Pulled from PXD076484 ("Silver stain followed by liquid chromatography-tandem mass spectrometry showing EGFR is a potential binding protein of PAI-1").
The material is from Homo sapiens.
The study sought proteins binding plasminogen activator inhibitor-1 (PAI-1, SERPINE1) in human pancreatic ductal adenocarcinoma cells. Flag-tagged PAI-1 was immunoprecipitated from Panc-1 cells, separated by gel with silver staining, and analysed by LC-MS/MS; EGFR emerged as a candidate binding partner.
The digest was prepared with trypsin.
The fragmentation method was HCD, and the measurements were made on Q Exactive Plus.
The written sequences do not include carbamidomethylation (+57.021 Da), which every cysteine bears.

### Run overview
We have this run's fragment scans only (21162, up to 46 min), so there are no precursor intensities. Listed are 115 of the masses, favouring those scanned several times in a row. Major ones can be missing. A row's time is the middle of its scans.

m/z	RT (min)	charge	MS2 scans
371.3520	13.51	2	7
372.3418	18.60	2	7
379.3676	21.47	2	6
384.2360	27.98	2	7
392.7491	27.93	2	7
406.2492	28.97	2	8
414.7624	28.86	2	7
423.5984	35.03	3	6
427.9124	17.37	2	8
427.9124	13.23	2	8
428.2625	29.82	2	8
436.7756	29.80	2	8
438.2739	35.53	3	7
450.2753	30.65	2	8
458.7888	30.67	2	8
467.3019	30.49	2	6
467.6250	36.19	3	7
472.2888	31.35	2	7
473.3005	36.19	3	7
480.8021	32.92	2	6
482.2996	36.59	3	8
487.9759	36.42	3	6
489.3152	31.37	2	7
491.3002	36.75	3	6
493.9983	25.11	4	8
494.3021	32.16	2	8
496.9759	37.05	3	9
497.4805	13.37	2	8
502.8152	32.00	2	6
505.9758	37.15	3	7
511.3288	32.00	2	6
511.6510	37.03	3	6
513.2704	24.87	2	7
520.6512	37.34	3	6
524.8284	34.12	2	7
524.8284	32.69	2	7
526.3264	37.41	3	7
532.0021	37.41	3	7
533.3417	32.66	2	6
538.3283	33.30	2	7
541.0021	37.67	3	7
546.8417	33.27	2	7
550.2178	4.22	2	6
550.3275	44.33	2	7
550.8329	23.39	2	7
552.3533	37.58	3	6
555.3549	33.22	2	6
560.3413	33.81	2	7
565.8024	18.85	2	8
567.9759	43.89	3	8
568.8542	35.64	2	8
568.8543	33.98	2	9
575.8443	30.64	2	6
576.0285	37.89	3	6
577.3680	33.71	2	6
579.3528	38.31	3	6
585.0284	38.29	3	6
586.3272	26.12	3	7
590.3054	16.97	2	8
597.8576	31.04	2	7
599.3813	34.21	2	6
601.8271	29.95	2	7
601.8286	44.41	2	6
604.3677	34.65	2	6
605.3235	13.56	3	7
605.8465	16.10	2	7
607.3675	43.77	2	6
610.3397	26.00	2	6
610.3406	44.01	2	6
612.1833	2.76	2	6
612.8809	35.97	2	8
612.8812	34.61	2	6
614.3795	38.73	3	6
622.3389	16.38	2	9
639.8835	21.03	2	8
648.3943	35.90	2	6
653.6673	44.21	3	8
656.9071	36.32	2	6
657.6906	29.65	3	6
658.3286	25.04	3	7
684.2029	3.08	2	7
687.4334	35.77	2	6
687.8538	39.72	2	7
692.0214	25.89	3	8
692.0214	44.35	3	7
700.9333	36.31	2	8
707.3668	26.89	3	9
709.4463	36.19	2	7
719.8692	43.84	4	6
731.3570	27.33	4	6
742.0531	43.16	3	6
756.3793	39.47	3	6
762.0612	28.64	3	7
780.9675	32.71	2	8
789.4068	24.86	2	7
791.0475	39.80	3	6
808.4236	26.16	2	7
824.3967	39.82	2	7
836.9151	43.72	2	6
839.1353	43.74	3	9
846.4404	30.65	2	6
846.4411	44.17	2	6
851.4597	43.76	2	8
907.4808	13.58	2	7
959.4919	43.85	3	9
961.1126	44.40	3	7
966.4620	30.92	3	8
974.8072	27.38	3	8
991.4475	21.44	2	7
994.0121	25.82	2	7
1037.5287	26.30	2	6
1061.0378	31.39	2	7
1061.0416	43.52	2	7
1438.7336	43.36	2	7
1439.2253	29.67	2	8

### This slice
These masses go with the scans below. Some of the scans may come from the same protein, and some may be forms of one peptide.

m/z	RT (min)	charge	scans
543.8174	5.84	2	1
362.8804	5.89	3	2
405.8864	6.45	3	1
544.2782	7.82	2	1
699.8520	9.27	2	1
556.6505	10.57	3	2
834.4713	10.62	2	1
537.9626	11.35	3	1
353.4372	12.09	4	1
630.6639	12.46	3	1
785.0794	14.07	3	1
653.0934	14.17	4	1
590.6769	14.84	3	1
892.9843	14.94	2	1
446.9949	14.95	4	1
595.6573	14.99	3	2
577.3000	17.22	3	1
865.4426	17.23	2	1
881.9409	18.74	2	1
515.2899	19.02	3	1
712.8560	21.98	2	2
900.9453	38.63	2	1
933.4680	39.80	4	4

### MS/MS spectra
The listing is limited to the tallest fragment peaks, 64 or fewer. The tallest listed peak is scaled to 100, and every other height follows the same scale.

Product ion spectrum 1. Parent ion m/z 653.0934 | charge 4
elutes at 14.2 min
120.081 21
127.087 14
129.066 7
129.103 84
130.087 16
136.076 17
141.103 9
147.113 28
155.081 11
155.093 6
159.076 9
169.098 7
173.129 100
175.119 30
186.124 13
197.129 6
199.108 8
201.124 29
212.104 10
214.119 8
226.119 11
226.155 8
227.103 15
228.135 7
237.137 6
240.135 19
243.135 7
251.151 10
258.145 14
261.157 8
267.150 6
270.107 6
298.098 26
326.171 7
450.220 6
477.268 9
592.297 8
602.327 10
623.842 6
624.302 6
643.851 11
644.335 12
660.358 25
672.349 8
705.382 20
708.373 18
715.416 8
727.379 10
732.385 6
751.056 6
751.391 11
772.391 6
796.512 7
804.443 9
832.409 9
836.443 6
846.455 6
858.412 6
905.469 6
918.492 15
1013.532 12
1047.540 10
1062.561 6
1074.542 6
Shortlist:
  SLGTAGPPSAVKAEPATGGKGDPLSSEK [firm]
From: G protein-regulated inducer of neurite outgrowth 1 (GPRIN1, Q7Z2K8)
Ion assignments: y1-H2O at 129.10; y1-NH3 at 130.09; y1 at 147.11; a2 at 173.13; b2 at 201.12; internal-AGP at 226.12; b3-H2O at 240.14; b3 at 258.15; internal-GDP at 270.11; internal-DPL at 326.17; y4 at 450.22; y6 at 660.36; y14(2+) at 672.35; y22(3+) at 708.37; y23(3+) at 727.38; y24(3+) at 751.06; y24(3+)+i at 751.39; y16(2+) at 772.39; y8 at 832.41; y17(2+) at 836.44; y21(2+) at 1013.53; y11 at 1074.54

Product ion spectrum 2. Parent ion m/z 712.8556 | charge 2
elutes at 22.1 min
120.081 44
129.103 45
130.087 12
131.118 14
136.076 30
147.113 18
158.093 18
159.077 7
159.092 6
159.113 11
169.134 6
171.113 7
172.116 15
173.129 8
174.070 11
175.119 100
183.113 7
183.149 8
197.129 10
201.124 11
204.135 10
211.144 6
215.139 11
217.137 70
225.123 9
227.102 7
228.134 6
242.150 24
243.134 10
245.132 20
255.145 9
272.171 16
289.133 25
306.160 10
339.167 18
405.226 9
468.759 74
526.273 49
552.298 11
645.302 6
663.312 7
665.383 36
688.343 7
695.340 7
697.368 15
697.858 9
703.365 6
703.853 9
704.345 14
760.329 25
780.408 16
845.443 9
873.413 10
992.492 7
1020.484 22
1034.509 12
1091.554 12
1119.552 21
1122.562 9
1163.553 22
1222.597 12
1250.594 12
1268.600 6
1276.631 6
Shortlist:
  MLEDRDLFVMR [firm]
From: Eukaryotic translation initiation factor 3 subunit A (EIF3A, Q14152)
Ion assignments: imm. F at 120.08; y1-NH3 at 158.09; y1 at 175.12; internal-LE-CO at 215.14; a2 at 217.14; internal-LE-H2O at 225.12; internal-LE at 243.13; b2 at 245.13; y2-NH3 at 289.13; y2 at 306.16; y3 at 405.23; y7(2+) at 468.76; y8(2+) at 526.27; y4 at 552.30; b5 at 645.30; y5 at 665.38; precursor-H2O(2+) at 703.85; precursor-NH3(2+) at 704.35; b6 at 760.33; y6 at 780.41; b7 at 873.41; a8 at 992.49; b8 at 1020.48; y8-NH3 at 1034.51; a9 at 1091.55; b9 at 1119.55; y9-NH3 at 1163.55; a10 at 1222.60; b10 at 1250.59; y10-NH3 at 1276.63

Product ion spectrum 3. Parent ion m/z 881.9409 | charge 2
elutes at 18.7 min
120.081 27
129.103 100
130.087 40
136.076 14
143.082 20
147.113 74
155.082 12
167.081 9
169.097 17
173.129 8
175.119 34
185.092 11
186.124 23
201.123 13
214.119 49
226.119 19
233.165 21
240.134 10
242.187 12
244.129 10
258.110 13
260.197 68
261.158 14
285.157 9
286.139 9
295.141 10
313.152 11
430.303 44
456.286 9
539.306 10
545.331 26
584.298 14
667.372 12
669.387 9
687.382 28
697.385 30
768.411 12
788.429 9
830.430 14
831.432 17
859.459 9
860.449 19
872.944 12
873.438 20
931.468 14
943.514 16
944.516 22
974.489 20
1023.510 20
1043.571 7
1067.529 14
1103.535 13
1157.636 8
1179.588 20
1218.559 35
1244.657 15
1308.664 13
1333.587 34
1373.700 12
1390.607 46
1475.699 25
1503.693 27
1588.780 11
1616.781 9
Shortlist:
  TLCSRVEEQDREIK [good]
From: Collagen alpha-1(XIV) chain (COL14A1, Q05707)
Ion assignments: y1-H2O at 129.10; y1-NH3 at 130.09; y1 at 147.11; y2-H2O at 242.19; y2 at 260.20; y4 at 545.33; y6 at 788.43; y13(2+) at 831.43; precursor-H2O(2+) at 872.94; precursor-NH3(2+) at 873.44; b9 at 1103.54; b10 at 1218.56; a12 at 1475.70; b12 at 1503.69; a13 at 1588.78; b13 at 1616.78

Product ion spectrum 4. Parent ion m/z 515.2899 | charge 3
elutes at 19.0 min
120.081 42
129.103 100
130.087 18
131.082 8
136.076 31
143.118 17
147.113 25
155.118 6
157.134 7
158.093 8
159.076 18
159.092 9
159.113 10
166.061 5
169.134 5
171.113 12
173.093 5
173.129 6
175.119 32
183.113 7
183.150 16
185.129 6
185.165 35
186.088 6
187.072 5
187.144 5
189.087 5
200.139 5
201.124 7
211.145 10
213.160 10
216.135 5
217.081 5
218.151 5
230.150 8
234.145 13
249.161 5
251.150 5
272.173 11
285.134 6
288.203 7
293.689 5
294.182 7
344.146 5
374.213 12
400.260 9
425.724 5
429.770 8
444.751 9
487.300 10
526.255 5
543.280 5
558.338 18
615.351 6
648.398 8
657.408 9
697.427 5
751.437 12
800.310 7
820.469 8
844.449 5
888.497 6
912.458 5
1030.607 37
Shortlist:
  KAVEDIHGLFSLSK [firm]
From: Eukaryotic translation initiation factor 3 subunit A (EIF3A, Q14152)
Ion assignments: imm. F at 120.08; y1-H2O at 129.10; y1-NH3 at 130.09; y1 at 147.11; b2-NH3 at 183.11; b2 at 200.14; y2-H2O at 216.14; y2 at 234.15; internal-VED at 344.15; b8(2+) at 425.72; y8(2+) at 444.75; b5-NH3 at 526.26; b5 at 543.28; y7 at 751.44; y8 at 888.50

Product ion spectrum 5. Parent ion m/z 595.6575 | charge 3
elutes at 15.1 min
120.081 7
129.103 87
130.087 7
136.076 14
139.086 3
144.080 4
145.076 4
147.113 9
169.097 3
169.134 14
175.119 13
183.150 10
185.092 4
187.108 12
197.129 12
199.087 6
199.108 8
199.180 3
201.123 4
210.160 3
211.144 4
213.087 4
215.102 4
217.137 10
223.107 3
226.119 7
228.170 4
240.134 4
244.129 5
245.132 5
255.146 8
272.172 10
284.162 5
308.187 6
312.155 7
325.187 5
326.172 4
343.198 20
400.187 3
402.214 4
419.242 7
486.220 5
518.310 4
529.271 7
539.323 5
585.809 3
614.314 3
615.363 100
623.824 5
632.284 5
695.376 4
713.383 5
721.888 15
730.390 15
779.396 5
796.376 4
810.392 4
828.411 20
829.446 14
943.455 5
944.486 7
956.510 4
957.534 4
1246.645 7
Shortlist:
  KVDPVSSDKVDPVFPR [firm]
From: G protein-regulated inducer of neurite outgrowth 1 (GPRIN1, Q7Z2K8)
Ion assignments: imm. F at 120.08; internal-VS-H2O at 169.10; internal-PV-CO at 169.13; y1 at 175.12; internal-DP-CO at 185.09; internal-VS at 187.11; internal-PV at 197.13; b2-H2O at 210.16; b2-NH3 at 211.14; internal-DP at 213.09; internal-VD at 215.10; b2 at 228.17; internal-DK at 244.13; y2-NH3 at 255.15; y2 at 272.17; internal-PVS at 284.16; y5(2+) at 308.19; internal-VDP at 312.16; b3-H2O at 325.19; b3-NH3 at 326.17; b3 at 343.20; y3-NH3 at 402.21; y3 at 419.24; internal-PVSSD at 486.22; y4 at 518.31; b5 at 539.32; b11(2+) at 585.81; internal-PVSSDK at 614.31; y5 at 615.36; y11(2+) at 623.82; b7-H2O at 695.38; b7 at 713.38; y13(2+) at 721.89; y6 at 730.39; y14(2+) at 779.40; b8-H2O at 810.39; b8 at 828.41; b9 at 956.51; y11 at 1246.65

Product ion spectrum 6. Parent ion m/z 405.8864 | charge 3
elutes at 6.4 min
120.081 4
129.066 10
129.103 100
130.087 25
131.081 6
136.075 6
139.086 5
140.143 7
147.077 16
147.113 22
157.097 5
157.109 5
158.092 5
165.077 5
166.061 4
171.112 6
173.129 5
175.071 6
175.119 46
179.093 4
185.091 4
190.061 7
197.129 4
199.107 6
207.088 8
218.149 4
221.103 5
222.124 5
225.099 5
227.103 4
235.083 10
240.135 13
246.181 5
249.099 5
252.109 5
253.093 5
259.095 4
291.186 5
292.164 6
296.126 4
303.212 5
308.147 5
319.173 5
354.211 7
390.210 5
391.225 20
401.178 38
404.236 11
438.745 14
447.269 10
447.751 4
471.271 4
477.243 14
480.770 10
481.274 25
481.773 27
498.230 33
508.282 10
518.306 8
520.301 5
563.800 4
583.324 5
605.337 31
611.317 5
Shortlist:
  REDPISAGSRK [firm]
From: G protein-regulated inducer of neurite outgrowth 1 (GPRIN1, Q7Z2K8)
Ion assignments: y1-H2O at 129.10; y1-NH3 at 130.09; y1 at 147.11; y2 at 303.21; b3 at 401.18; y4 at 447.27; b4 at 498.23; y5 at 518.31; a5 at 583.32; y6 at 605.34; b5 at 611.32

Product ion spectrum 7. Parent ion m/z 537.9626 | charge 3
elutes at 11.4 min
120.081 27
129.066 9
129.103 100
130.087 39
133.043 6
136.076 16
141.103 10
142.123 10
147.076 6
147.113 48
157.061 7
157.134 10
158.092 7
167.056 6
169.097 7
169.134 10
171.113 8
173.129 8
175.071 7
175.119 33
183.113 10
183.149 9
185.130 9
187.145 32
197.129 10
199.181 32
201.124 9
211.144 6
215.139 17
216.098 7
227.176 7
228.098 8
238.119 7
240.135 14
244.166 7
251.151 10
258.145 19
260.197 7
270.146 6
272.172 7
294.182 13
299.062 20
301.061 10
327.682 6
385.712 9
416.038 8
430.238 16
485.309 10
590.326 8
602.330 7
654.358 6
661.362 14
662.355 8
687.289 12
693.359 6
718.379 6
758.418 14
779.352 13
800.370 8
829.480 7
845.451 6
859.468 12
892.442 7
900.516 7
Shortlist:
  LLNTGEGNKEAPLQK [tentative]
From: RE1-silencing transcription factor (REST, Q13127), if the peptide is right
Ion assignments: y1-H2O at 129.10; y1-NH3 at 130.09; y1 at 147.11; a2 at 199.18; b2 at 227.18; y2-NH3 at 258.15; y4 at 485.31; y13(2+) at 693.36

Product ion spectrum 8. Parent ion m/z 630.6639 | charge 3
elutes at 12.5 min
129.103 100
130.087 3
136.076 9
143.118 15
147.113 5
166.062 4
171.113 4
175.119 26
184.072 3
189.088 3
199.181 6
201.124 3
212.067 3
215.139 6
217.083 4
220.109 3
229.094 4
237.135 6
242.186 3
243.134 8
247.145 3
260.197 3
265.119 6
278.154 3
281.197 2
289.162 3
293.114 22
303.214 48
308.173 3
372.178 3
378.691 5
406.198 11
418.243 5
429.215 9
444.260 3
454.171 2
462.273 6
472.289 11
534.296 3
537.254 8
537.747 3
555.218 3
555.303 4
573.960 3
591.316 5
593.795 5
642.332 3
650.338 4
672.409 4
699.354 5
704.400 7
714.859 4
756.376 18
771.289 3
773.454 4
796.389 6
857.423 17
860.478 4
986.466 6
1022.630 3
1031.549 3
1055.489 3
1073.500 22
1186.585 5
Shortlist:
  GLKYELISETGGSHDKR [firm]
From: Interleukin enhancer-binding factor 3 (ILF3, Q12906) (or a close relative)
Ion assignments: imm. Y at 136.08; a2 at 143.12; b2 at 171.11; y1 at 175.12; internal-SE-CO at 189.09; internal-IS at 201.12; internal-EL-CO at 215.14; internal-SE at 217.08; internal-LK at 242.19; internal-EL at 243.13; internal-YE-CO at 265.12; y4(2+) at 278.15; b3-H2O at 281.20; internal-YE at 293.11; y2 at 303.21; y7(2+) at 378.69; internal-YEL at 406.20; y3 at 418.24; y8(2+) at 429.22; b4-H2O at 444.26; b4 at 462.27; internal-LKYE at 534.30; y10(2+) at 537.25; y4 at 555.30; y15(3+) at 573.96; b5 at 591.32; y11(2+) at 593.80; y5 at 642.33; y12(2+) at 650.34; y6 at 699.35; b6 at 704.40; y13(2+) at 714.86; y7 at 756.38; y14(2+) at 796.39; y8 at 857.42; y9 at 986.47; y10-H2O at 1055.49; y10 at 1073.50; y11 at 1186.59

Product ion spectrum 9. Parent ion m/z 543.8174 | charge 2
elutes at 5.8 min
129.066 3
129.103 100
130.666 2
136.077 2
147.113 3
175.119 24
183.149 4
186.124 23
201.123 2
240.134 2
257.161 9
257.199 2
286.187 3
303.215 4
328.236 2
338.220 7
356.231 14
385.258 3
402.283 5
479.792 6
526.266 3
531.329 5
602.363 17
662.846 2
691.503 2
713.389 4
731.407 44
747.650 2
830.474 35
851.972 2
Shortlist:
  AGKVEAEVKR [firm]
From: Structural maintenance of chromosomes protein 4 (SMC4, Q9NTJ3)
Ion assignments: b2 at 129.07; y1 at 175.12; internal-GK at 186.12; b3-NH3 at 240.13; b3 at 257.16; y2-NH3 at 286.19; y2 at 303.22; a4 at 328.24; b4-H2O at 338.22; b4 at 356.23; y3-NH3 at 385.26; y3 at 402.28; y8(2+) at 479.79; y4 at 531.33; y5 at 602.36; y6-H2O at 713.39; y6 at 731.41; y7 at 830.47

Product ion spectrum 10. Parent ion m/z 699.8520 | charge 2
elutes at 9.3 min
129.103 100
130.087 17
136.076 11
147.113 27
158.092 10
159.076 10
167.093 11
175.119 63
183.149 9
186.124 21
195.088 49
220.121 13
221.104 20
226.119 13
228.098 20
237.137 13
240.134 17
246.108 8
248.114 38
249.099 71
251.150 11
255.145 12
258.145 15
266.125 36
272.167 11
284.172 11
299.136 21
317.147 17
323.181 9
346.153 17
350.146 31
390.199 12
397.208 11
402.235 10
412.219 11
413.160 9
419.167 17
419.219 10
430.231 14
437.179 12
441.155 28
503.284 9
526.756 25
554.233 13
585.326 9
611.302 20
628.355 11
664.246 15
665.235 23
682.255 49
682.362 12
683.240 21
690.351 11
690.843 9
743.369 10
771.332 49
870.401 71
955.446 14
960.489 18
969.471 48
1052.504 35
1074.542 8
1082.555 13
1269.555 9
Shortlist:
  ASSALVVCGGQGHR [firm]
From: Rho guanine nucleotide exchange factor 10 (ARHGEF10, O15013)
Ion assignments: y1-NH3 at 158.09; b2 at 159.08; y1 at 175.12; b3-H2O at 228.10; b3 at 246.11; b4-H2O at 299.14; b4 at 317.15; a5 at 402.24; b5-H2O at 412.22; b5 at 430.23; y6 at 611.30; precursor-H2O(2+) at 690.84; y7 at 771.33; y8 at 870.40; y9 at 969.47; y10 at 1082.56

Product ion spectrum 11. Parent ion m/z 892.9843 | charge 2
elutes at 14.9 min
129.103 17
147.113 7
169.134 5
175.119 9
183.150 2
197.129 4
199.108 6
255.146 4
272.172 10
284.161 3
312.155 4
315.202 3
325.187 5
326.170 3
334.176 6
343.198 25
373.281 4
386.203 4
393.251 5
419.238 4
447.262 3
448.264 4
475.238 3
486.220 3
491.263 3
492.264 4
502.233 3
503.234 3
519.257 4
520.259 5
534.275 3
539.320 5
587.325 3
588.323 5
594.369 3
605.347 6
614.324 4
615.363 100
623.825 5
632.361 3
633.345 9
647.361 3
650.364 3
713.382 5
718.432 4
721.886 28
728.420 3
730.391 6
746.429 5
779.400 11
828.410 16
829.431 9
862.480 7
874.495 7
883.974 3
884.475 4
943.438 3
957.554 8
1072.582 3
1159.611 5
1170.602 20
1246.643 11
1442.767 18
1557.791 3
The same neutral mass as scan 5, at another charge and at about the same time. Recurring here: scan 5's y2, y3, y5, y6, y11, y11(2+), y13(2+) and y14(2+).
Shortlist:
  KVDPVSSDKVDPVFPR [firm]
From: G protein-regulated inducer of neurite outgrowth 1 (GPRIN1, Q7Z2K8)
Ion assignments: internal-PV-CO at 169.13; y1 at 175.12; internal-PV at 197.13; y2-NH3 at 255.15; y2 at 272.17; internal-PVS at 284.16; internal-VDP at 312.16; a3 at 315.20; b3-H2O at 325.19; b3-NH3 at 326.17; b3 at 343.20; y3 at 419.24; internal-PVSSD at 486.22; b5 at 539.32; y5 at 615.36; y11(2+) at 623.83; b7 at 713.38; y13(2+) at 721.89; y6 at 730.39; y14(2+) at 779.40; b8 at 828.41; precursor-H2O(2+) at 883.97; precursor-NH3(2+) at 884.48; y8 at 957.55; y9 at 1072.58; y10 at 1159.61; b11 at 1170.60; y11 at 1246.64; y13 at 1442.77; y14 at 1557.79

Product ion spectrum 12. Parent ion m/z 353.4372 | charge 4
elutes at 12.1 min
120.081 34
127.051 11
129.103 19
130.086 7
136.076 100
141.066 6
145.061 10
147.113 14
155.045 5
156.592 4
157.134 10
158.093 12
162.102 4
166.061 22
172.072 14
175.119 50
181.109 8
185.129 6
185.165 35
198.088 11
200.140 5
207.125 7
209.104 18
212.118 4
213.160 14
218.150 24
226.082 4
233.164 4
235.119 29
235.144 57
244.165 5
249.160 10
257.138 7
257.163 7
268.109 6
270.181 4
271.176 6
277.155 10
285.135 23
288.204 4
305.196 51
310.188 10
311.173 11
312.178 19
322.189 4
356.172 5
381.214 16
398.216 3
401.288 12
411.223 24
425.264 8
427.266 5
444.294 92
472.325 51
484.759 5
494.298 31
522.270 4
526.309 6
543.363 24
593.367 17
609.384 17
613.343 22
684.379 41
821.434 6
Shortlist:
  SGNALFHASTLHR [firm]
From: Eukaryotic translation initiation factor 3 subunit A (EIF3A, Q14152)
Ion assignments: imm. F at 120.08; b2-H2O at 127.05; b2 at 145.06; y2(2+) at 156.59; y1-NH3 at 158.09; y1 at 175.12; y2 at 312.18; internal-FHA at 356.17; y7(2+) at 411.22; y3 at 425.26; y8(2+) at 484.76; y4 at 526.31; y5 at 613.34; y6 at 684.38; y7 at 821.43

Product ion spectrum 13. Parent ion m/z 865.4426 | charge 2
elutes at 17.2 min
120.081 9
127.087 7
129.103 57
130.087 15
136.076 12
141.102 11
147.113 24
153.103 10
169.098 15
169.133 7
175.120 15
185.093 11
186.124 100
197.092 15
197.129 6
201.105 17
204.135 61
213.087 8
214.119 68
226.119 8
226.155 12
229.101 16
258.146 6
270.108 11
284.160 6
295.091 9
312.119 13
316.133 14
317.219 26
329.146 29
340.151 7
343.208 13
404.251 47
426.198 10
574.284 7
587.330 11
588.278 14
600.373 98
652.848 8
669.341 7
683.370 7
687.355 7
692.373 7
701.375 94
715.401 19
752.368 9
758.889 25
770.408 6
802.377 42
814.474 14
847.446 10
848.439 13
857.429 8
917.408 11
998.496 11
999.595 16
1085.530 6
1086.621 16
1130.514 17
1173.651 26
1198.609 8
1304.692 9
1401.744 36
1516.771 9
Shortlist:
  NVDPMSSGKVDPVSLGK [firm]
From: G protein-regulated inducer of neurite outgrowth 1 (GPRIN1, Q7Z2K8)
Ion assignments: y1-H2O at 129.10; y1-NH3 at 130.09; y1 at 147.11; internal-PV-CO at 169.13; internal-DP-CO at 185.09; a2 at 186.12; b2-NH3 at 197.09; internal-PV at 197.13; internal-PM-CO at 201.11; y2 at 204.14; internal-DP at 213.09; b2 at 214.12; internal-PM at 229.10; internal-SLG at 258.15; internal-PVS at 284.16; b3-NH3 at 312.12; internal-PMS at 316.13; y3 at 317.22; b3 at 329.15; y4 at 404.25; b4 at 426.20; y12(2+) at 587.33; internal-PMSSGK at 588.28; y6 at 600.37; y13(2+) at 652.85; y14-H2O(2+) at 692.37; y14(2+) at 701.38; y7 at 715.40; y15(2+) at 758.89; y8 at 814.47; y11 at 1086.62; b11 at 1130.51; y12 at 1173.65; y13 at 1304.69; y14 at 1401.74; y15 at 1516.77

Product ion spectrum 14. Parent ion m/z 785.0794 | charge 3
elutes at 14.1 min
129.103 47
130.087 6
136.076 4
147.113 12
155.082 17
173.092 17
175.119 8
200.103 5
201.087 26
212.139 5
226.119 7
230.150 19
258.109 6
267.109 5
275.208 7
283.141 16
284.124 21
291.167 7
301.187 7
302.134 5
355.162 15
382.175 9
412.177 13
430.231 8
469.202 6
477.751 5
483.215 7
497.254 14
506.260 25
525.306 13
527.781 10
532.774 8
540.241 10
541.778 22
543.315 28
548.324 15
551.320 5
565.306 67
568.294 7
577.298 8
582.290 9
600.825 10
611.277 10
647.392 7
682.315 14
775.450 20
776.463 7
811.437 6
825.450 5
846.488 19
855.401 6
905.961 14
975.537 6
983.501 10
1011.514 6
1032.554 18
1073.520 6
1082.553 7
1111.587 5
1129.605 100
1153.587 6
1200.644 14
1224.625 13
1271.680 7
Shortlist:
  AETKLPGQEGAAAPGEAGAVCLKK [firm]
From: G protein-regulated inducer of neurite outgrowth 1 (GPRIN1, Q7Z2K8)
Ion assignments: y1-H2O at 129.10; y1-NH3 at 130.09; y1 at 147.11; internal-PG at 155.08; a2 at 173.09; internal-GAA at 200.10; b2 at 201.09; internal-TK-H2O at 212.14; internal-APG at 226.12; internal-TK at 230.15; internal-QE at 258.11; y2 at 275.21; internal-PGQ at 283.14; b3-H2O at 284.12; b3 at 302.13; internal-APGE at 355.16; b4 at 430.23; internal-PGQEG at 469.20; b9(2+) at 477.75; b10-H2O(2+) at 497.25; b10(2+) at 506.26; b5-H2O at 525.31; b11-H2O(2+) at 532.77; internal-PGQEGA at 540.24; b11(2+) at 541.78; b5 at 543.32; y4 at 548.32; y11(2+) at 565.31; b12-H2O(2+) at 568.29; b12(2+) at 577.30; y12(2+) at 600.83; y5 at 647.39; y7 at 775.45; b8 at 825.45; y8 at 846.49; y19(2+) at 905.96; y9 at 975.54; b10 at 1011.51; y10 at 1032.55; b11 at 1082.55; y11-H2O at 1111.59; y11 at 1129.61; b12 at 1153.59; y12 at 1200.64; b13 at 1224.63; y13 at 1271.68

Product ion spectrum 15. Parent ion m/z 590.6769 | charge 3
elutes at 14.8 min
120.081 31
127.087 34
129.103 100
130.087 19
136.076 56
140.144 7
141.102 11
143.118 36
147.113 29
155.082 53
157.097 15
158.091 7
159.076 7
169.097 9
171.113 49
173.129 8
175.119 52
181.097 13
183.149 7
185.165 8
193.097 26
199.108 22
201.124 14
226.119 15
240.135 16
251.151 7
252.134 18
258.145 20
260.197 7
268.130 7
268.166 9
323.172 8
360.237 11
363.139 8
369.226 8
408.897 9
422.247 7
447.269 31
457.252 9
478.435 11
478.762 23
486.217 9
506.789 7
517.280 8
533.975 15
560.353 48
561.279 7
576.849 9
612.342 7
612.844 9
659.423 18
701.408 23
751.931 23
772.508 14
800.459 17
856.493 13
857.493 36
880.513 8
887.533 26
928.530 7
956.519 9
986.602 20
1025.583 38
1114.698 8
Shortlist:
  VAPTSAEKVDLVLSGKR [firm]
From: G protein-regulated inducer of neurite outgrowth 1 (GPRIN1, Q7Z2K8)
Ion assignments: a2 at 143.12; y1-NH3 at 158.09; b2 at 171.11; y1 at 175.12; internal-LSG-H2O at 240.14; internal-LSG at 258.15; b3 at 268.17; y3 at 360.24; y4 at 447.27; internal-PTSAE at 486.22; y15(3+) at 533.98; y5 at 560.35; y6 at 659.42; y13(2+) at 701.41; y14(2+) at 751.93; y7 at 772.51; y15(2+) at 800.46; y8 at 887.53; y9 at 986.60; y10 at 1114.70

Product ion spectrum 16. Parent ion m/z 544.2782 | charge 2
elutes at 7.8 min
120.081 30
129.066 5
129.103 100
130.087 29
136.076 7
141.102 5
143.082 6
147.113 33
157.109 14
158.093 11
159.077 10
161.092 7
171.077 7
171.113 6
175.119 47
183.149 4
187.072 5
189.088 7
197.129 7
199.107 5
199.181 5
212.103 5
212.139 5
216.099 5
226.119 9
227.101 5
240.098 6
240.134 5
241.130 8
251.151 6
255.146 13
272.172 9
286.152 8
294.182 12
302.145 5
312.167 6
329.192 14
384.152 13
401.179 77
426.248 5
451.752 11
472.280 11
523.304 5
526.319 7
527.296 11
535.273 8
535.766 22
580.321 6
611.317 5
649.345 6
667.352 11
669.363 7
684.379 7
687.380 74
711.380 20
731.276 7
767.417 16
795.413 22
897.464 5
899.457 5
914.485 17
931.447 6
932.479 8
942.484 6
Against scan 6, this peptide measures about 128.10 Da lighter. Recurring here: that scan's b3 and b5. Moved by the same mass: that scan's y2 to 175.12 (y1 here).
Shortlist:
  REDPISAGSR [firm]
From: G protein-regulated inducer of neurite outgrowth 1 (GPRIN1, Q7Z2K8)
Ion assignments: y1-H2O at 157.11; y1-NH3 at 158.09; y1 at 175.12; internal-SAG at 216.10; b2 at 286.15; y3-NH3 at 302.15; b3-NH3 at 384.15; b3 at 401.18; precursor-H2O(2+) at 535.27; precursor-NH3(2+) at 535.77; b5 at 611.32; y7-H2O at 669.36; y7 at 687.38; y9 at 931.45
Likely co-fragmented peptide: RPPTAGSQFK (2+), giving y1 at 147.11; y2 at 294.18; b5 at 523.30; b6 at 580.32; b7 at 667.35; b8 at 795.41; y9 at 932.48; b9 at 942.48

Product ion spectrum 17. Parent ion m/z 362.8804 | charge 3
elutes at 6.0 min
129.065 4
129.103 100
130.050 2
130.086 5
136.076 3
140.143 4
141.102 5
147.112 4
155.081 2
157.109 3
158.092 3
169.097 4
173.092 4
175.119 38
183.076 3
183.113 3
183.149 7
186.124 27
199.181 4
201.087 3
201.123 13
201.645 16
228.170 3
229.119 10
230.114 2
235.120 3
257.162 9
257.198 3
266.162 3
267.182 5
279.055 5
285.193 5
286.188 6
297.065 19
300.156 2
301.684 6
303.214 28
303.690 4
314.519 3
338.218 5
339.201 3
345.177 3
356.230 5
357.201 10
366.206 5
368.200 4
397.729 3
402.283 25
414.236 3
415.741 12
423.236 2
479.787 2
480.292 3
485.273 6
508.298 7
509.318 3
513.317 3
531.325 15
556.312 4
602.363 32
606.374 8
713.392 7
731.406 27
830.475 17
The same neutral mass as scan 9, in a different charge state and at about the same time. Shared peaks include scan 9's y1, y2, y3, y4, y5, y6, y7 and y8(2+).
Shortlist:
  AGKVEAEVKR [firm]
From: Structural maintenance of chromosomes protein 4 (SMC4, Q9NTJ3)
Ion assignments: b2 at 129.07; y1-H2O at 157.11; y1-NH3 at 158.09; internal-EA-CO at 173.09; y1 at 175.12; internal-EA-H2O at 183.08; internal-GK at 186.12; internal-EA at 201.09; internal-VE-CO at 201.12; y3(2+) at 201.65; internal-KV at 228.17; internal-VE at 229.12; b3 at 257.16; internal-GKV at 285.19; y2-NH3 at 286.19; internal-VEA at 300.16; y5(2+) at 301.68; y2 at 303.21; b4-H2O at 338.22; b4-NH3 at 339.20; b4 at 356.23; y6(2+) at 366.21; y3 at 402.28; internal-GKVE at 414.24; y7(2+) at 415.74; y8(2+) at 479.79; b5 at 485.27; y9(2+) at 508.30; y4-H2O at 513.32; y4 at 531.33; b6 at 556.31; y5 at 602.36; y6-H2O at 713.39; y6 at 731.41; y7 at 830.48

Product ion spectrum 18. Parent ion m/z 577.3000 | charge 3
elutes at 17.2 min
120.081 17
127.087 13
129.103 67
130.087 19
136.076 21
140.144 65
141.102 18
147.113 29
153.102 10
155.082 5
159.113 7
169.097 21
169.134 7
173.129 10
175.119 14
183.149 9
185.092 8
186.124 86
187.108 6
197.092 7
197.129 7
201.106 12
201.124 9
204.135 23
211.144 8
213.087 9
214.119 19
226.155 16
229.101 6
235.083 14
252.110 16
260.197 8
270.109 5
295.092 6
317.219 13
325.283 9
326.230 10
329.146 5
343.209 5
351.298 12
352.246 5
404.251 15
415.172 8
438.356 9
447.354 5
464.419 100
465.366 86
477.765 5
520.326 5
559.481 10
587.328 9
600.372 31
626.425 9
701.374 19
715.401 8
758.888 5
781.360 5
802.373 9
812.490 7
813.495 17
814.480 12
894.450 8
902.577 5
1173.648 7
Same neutral mass as scan 13, in a different charge state and at about the same time. The peaks in common include scan 13's y3, y4, y6, y7, y12, y12(2+), y14(2+) and y15(2+).
Shortlist:
  NVDPMSSGKVDPVSLGK [firm]
From: G protein-regulated inducer of neurite outgrowth 1 (GPRIN1, Q7Z2K8)
Ion assignments: y1-H2O at 129.10; y1-NH3 at 130.09; y1 at 147.11; y3(2+) at 159.11; a2 at 186.12; y2-NH3 at 187.11; b2-NH3 at 197.09; y2 at 204.14; b2 at 214.12; y3 at 317.22; b3 at 329.15; y4 at 404.25; y12(2+) at 587.33; y6 at 600.37; y14(2+) at 701.37; y7 at 715.40; y15(2+) at 758.89; y12 at 1173.65

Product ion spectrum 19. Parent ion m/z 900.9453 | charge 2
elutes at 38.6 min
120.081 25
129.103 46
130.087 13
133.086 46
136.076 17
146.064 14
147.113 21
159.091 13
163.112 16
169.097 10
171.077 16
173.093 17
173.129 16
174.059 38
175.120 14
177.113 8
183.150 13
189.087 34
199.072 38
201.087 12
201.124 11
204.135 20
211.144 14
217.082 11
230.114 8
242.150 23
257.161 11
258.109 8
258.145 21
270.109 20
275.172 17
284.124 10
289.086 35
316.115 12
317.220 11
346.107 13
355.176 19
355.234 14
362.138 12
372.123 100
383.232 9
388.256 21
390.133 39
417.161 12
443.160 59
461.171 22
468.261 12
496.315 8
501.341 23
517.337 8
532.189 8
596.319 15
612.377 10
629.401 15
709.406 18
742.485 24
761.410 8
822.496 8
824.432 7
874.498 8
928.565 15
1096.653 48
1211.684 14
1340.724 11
Shortlist:
  [+42.0106]-MDTAEDPAWLQLLQK [firm]
From: G protein-regulated inducer of neurite outgrowth 1 (GPRIN1, Q7Z2K8)
Ion assignments: y1-H2O at 129.10; y1-NH3 at 130.09; a1 at 146.06; y1 at 147.11; imm. W at 159.09; internal-PA at 169.10; internal-TA at 173.09; b1 at 174.06; internal-DT-CO at 189.09; internal-DT-H2O at 199.07; internal-AE at 201.09; internal-DT at 217.08; internal-LQ at 242.15; y2-H2O at 257.16; y2-NH3 at 258.15; y2 at 275.17; internal-DPA at 284.12; b2 at 289.09; internal-AED at 316.12; internal-PAW at 355.18; internal-LQL at 355.23; a3 at 362.14; b3-H2O at 372.12; y3 at 388.26; b3 at 390.13; internal-DTAE at 417.16; b4-H2O at 443.16; b4 at 461.17; internal-PAWL at 468.26; y4 at 501.34; internal-PAWLQ at 596.32; y5-NH3 at 612.38; y5 at 629.40; internal-PAWLQL at 709.41; y6 at 742.49; y7 at 928.57; y9 at 1096.65; y10 at 1211.68; y11 at 1340.72

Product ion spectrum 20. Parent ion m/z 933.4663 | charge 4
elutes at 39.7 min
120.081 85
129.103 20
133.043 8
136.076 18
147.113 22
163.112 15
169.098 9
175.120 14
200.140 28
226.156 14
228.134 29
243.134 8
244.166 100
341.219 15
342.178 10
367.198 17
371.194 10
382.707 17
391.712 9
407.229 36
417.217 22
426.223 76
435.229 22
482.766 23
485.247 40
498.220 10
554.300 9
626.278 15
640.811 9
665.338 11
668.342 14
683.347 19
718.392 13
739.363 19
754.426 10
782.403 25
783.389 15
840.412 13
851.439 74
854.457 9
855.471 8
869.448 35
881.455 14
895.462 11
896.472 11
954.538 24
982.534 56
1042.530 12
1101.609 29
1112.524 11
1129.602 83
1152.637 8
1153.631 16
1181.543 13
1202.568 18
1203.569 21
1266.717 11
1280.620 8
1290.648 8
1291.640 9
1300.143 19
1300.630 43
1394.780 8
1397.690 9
Shortlist: no confident match

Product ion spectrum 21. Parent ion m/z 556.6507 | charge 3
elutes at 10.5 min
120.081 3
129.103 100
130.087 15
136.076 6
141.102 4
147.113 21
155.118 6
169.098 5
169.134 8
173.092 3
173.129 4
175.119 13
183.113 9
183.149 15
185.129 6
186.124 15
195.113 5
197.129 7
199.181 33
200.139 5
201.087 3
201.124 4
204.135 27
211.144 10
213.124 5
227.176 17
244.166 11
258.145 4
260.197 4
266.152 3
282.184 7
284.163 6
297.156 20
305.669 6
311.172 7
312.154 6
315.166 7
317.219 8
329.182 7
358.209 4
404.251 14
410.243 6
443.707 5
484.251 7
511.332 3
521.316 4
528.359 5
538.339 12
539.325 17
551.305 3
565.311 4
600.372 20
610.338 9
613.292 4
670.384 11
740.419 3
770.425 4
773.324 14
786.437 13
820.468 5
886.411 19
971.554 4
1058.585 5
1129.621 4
Shortlist:
  KAEPLASGKGEPVSLGK [firm]
From: G protein-regulated inducer of neurite outgrowth 1 (GPRIN1, Q7Z2K8)
Ion assignments: y1-H2O at 129.10; y1-NH3 at 130.09; y1 at 147.11; b2-NH3 at 183.11; y2-H2O at 186.12; b2 at 200.14; y2 at 204.14; internal-SLG at 258.15; internal-PVS-H2O at 266.15; internal-PLA at 282.18; internal-PVS at 284.16; internal-KGE-H2O at 297.16; b3-H2O at 311.17; b3-NH3 at 312.15; internal-KGE at 315.17; y3 at 317.22; b3 at 329.18; y4 at 404.25; b5 at 539.33; y12(2+) at 565.31; y6 at 600.37; y14(2+) at 670.38; y16(2+) at 770.43; y8 at 786.44; y10 at 971.55; y11 at 1058.59; y12 at 1129.62

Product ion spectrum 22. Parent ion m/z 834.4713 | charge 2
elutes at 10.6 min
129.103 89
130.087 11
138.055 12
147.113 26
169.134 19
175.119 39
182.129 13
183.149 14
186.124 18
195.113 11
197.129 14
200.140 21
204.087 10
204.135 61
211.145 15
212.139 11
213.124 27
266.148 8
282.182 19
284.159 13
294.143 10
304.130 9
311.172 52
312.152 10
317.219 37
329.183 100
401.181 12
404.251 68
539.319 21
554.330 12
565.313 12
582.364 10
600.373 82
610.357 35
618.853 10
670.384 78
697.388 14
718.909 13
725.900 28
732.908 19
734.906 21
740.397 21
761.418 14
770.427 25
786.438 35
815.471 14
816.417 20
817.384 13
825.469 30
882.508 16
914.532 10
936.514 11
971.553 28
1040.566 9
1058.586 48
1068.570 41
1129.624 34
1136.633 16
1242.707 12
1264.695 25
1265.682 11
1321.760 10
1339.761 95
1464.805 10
Same neutral mass as scan 21, in a different charge state and at about the same time. The peaks in common include that scan's y6, y8, y10, y11, y12, y12(2+), y14(2+) and y16(2+).
Shortlist:
  KAEPLASGKGEPVSLGK [firm]
From: G protein-regulated inducer of neurite outgrowth 1 (GPRIN1, Q7Z2K8)
Ion assignments: y1-H2O at 129.10; y1-NH3 at 130.09; y1 at 147.11; internal-PV-CO at 169.13; b2-H2O at 182.13; internal-PL-CO at 183.15; y2-H2O at 186.12; internal-PV at 197.13; b2 at 200.14; y2 at 204.14; internal-PL at 211.15; internal-PVS-H2O at 266.15; internal-PLA at 282.18; internal-PVS at 284.16; b3-H2O at 311.17; b3-NH3 at 312.15; y3 at 317.22; b3 at 329.18; y4 at 404.25; b5 at 539.32; internal-PLASGK at 554.33; y12(2+) at 565.31; y6-H2O at 582.36; y6 at 600.37; b6 at 610.36; y14(2+) at 670.38; b7 at 697.39; y15-H2O(2+) at 725.90; b15(2+) at 732.91; y15(2+) at 734.91; b16(2+) at 761.42; y16(2+) at 770.43; y8 at 786.44; precursor-H2O(2+) at 825.47; b9 at 882.51; y9 at 914.53; y10 at 971.55; y11-H2O at 1040.57; y11 at 1058.59; b11 at 1068.57; y12 at 1129.62; y13 at 1242.71; b13 at 1264.70; y14-H2O at 1321.76; y14 at 1339.76; b15 at 1464.81

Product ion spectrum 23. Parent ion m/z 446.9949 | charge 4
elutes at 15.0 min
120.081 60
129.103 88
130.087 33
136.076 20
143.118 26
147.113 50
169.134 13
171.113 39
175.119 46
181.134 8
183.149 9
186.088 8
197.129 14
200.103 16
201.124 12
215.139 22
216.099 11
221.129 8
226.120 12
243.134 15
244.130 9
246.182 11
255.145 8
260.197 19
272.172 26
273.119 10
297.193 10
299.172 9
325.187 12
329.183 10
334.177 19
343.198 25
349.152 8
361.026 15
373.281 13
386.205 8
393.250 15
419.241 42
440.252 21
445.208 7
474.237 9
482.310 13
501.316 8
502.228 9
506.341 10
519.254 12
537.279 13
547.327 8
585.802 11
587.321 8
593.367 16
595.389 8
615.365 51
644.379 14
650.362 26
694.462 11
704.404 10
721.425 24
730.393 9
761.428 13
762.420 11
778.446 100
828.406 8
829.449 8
Same neutral mass as scan 5, at another charge and at about the same time. The peaks in common include scan 5's b3, b8, b11(2+), y1, y2, y3, y5 and y6.
Shortlist:
  KVDPVSSDKVDPVFPR [firm]
From: G protein-regulated inducer of neurite outgrowth 1 (GPRIN1, Q7Z2K8)
Ion assignments: imm. F at 120.08; y1 at 175.12; y2-NH3 at 255.15; y2 at 272.17; b3-H2O at 325.19; b3 at 343.20; y3 at 419.24; b4 at 440.25; b11(2+) at 585.80; y5 at 615.37; y6 at 730.39; b8 at 828.41; y7 at 829.45

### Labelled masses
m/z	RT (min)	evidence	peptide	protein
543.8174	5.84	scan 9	AGKVEAEVKR	SMC4
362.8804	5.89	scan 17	AGKVEAEVKR	SMC4
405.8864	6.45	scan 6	REDPISAGSRK	GPRIN1
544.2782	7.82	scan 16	REDPISAGSR	GPRIN1
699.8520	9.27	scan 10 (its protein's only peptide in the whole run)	ASSALVVCGGQGHR	ARHGEF10 (rests on one peptide)
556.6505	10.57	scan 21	KAEPLASGKGEPVSLGK	GPRIN1
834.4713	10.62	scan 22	KAEPLASGKGEPVSLGK	GPRIN1
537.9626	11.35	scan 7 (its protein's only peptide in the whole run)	LLNTGEGNKEAPLQK (uncertain)	REST, if the peptide is right (rests on one peptide)
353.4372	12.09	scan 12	SGNALFHASTLHR	EIF3A
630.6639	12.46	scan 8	GLKYELISETGGSHDKR	ILF3 (or a close relative)
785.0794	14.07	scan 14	AETKLPGQEGAAAPGEAGAVCLKK	GPRIN1
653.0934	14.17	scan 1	SLGTAGPPSAVKAEPATGGKGDPLSSEK	GPRIN1
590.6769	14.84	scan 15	VAPTSAEKVDLVLSGKR	GPRIN1
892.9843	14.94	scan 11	KVDPVSSDKVDPVFPR	GPRIN1
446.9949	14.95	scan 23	KVDPVSSDKVDPVFPR	GPRIN1
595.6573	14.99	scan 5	KVDPVSSDKVDPVFPR	GPRIN1
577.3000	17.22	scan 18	NVDPMSSGKVDPVSLGK	GPRIN1
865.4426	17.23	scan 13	NVDPMSSGKVDPVSLGK	GPRIN1
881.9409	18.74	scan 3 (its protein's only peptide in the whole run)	TLCSRVEEQDREIK	COL14A1 (rests on one peptide)
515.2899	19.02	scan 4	KAVEDIHGLFSLSK	EIF3A
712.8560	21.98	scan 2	MLEDRDLFVMR	EIF3A
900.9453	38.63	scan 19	[+42.0106]-MDTAEDPAWLQLLQK	GPRIN1
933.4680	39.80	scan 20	not assigned	-

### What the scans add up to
- Scans 1, 5, 6, 11, 13, 14, 15, 16, 18, 19, 21, 22 and 23: 9 peptides of G protein-regulated inducer of neurite outgrowth 1 (GPRIN1, Q7Z2K8). These scans cover residues 1-15, 240-255, 273-289, 407-423, 463-473, 499-526, 638-661 and 677-693 of its 1008 residues.
- Scans 2, 4 and 12: 3 peptides of Eukaryotic translation initiation factor 3 subunit A (EIF3A, Q14152). These scans cover residues 251-264, 286-298 and 753-763 of its 1382 residues.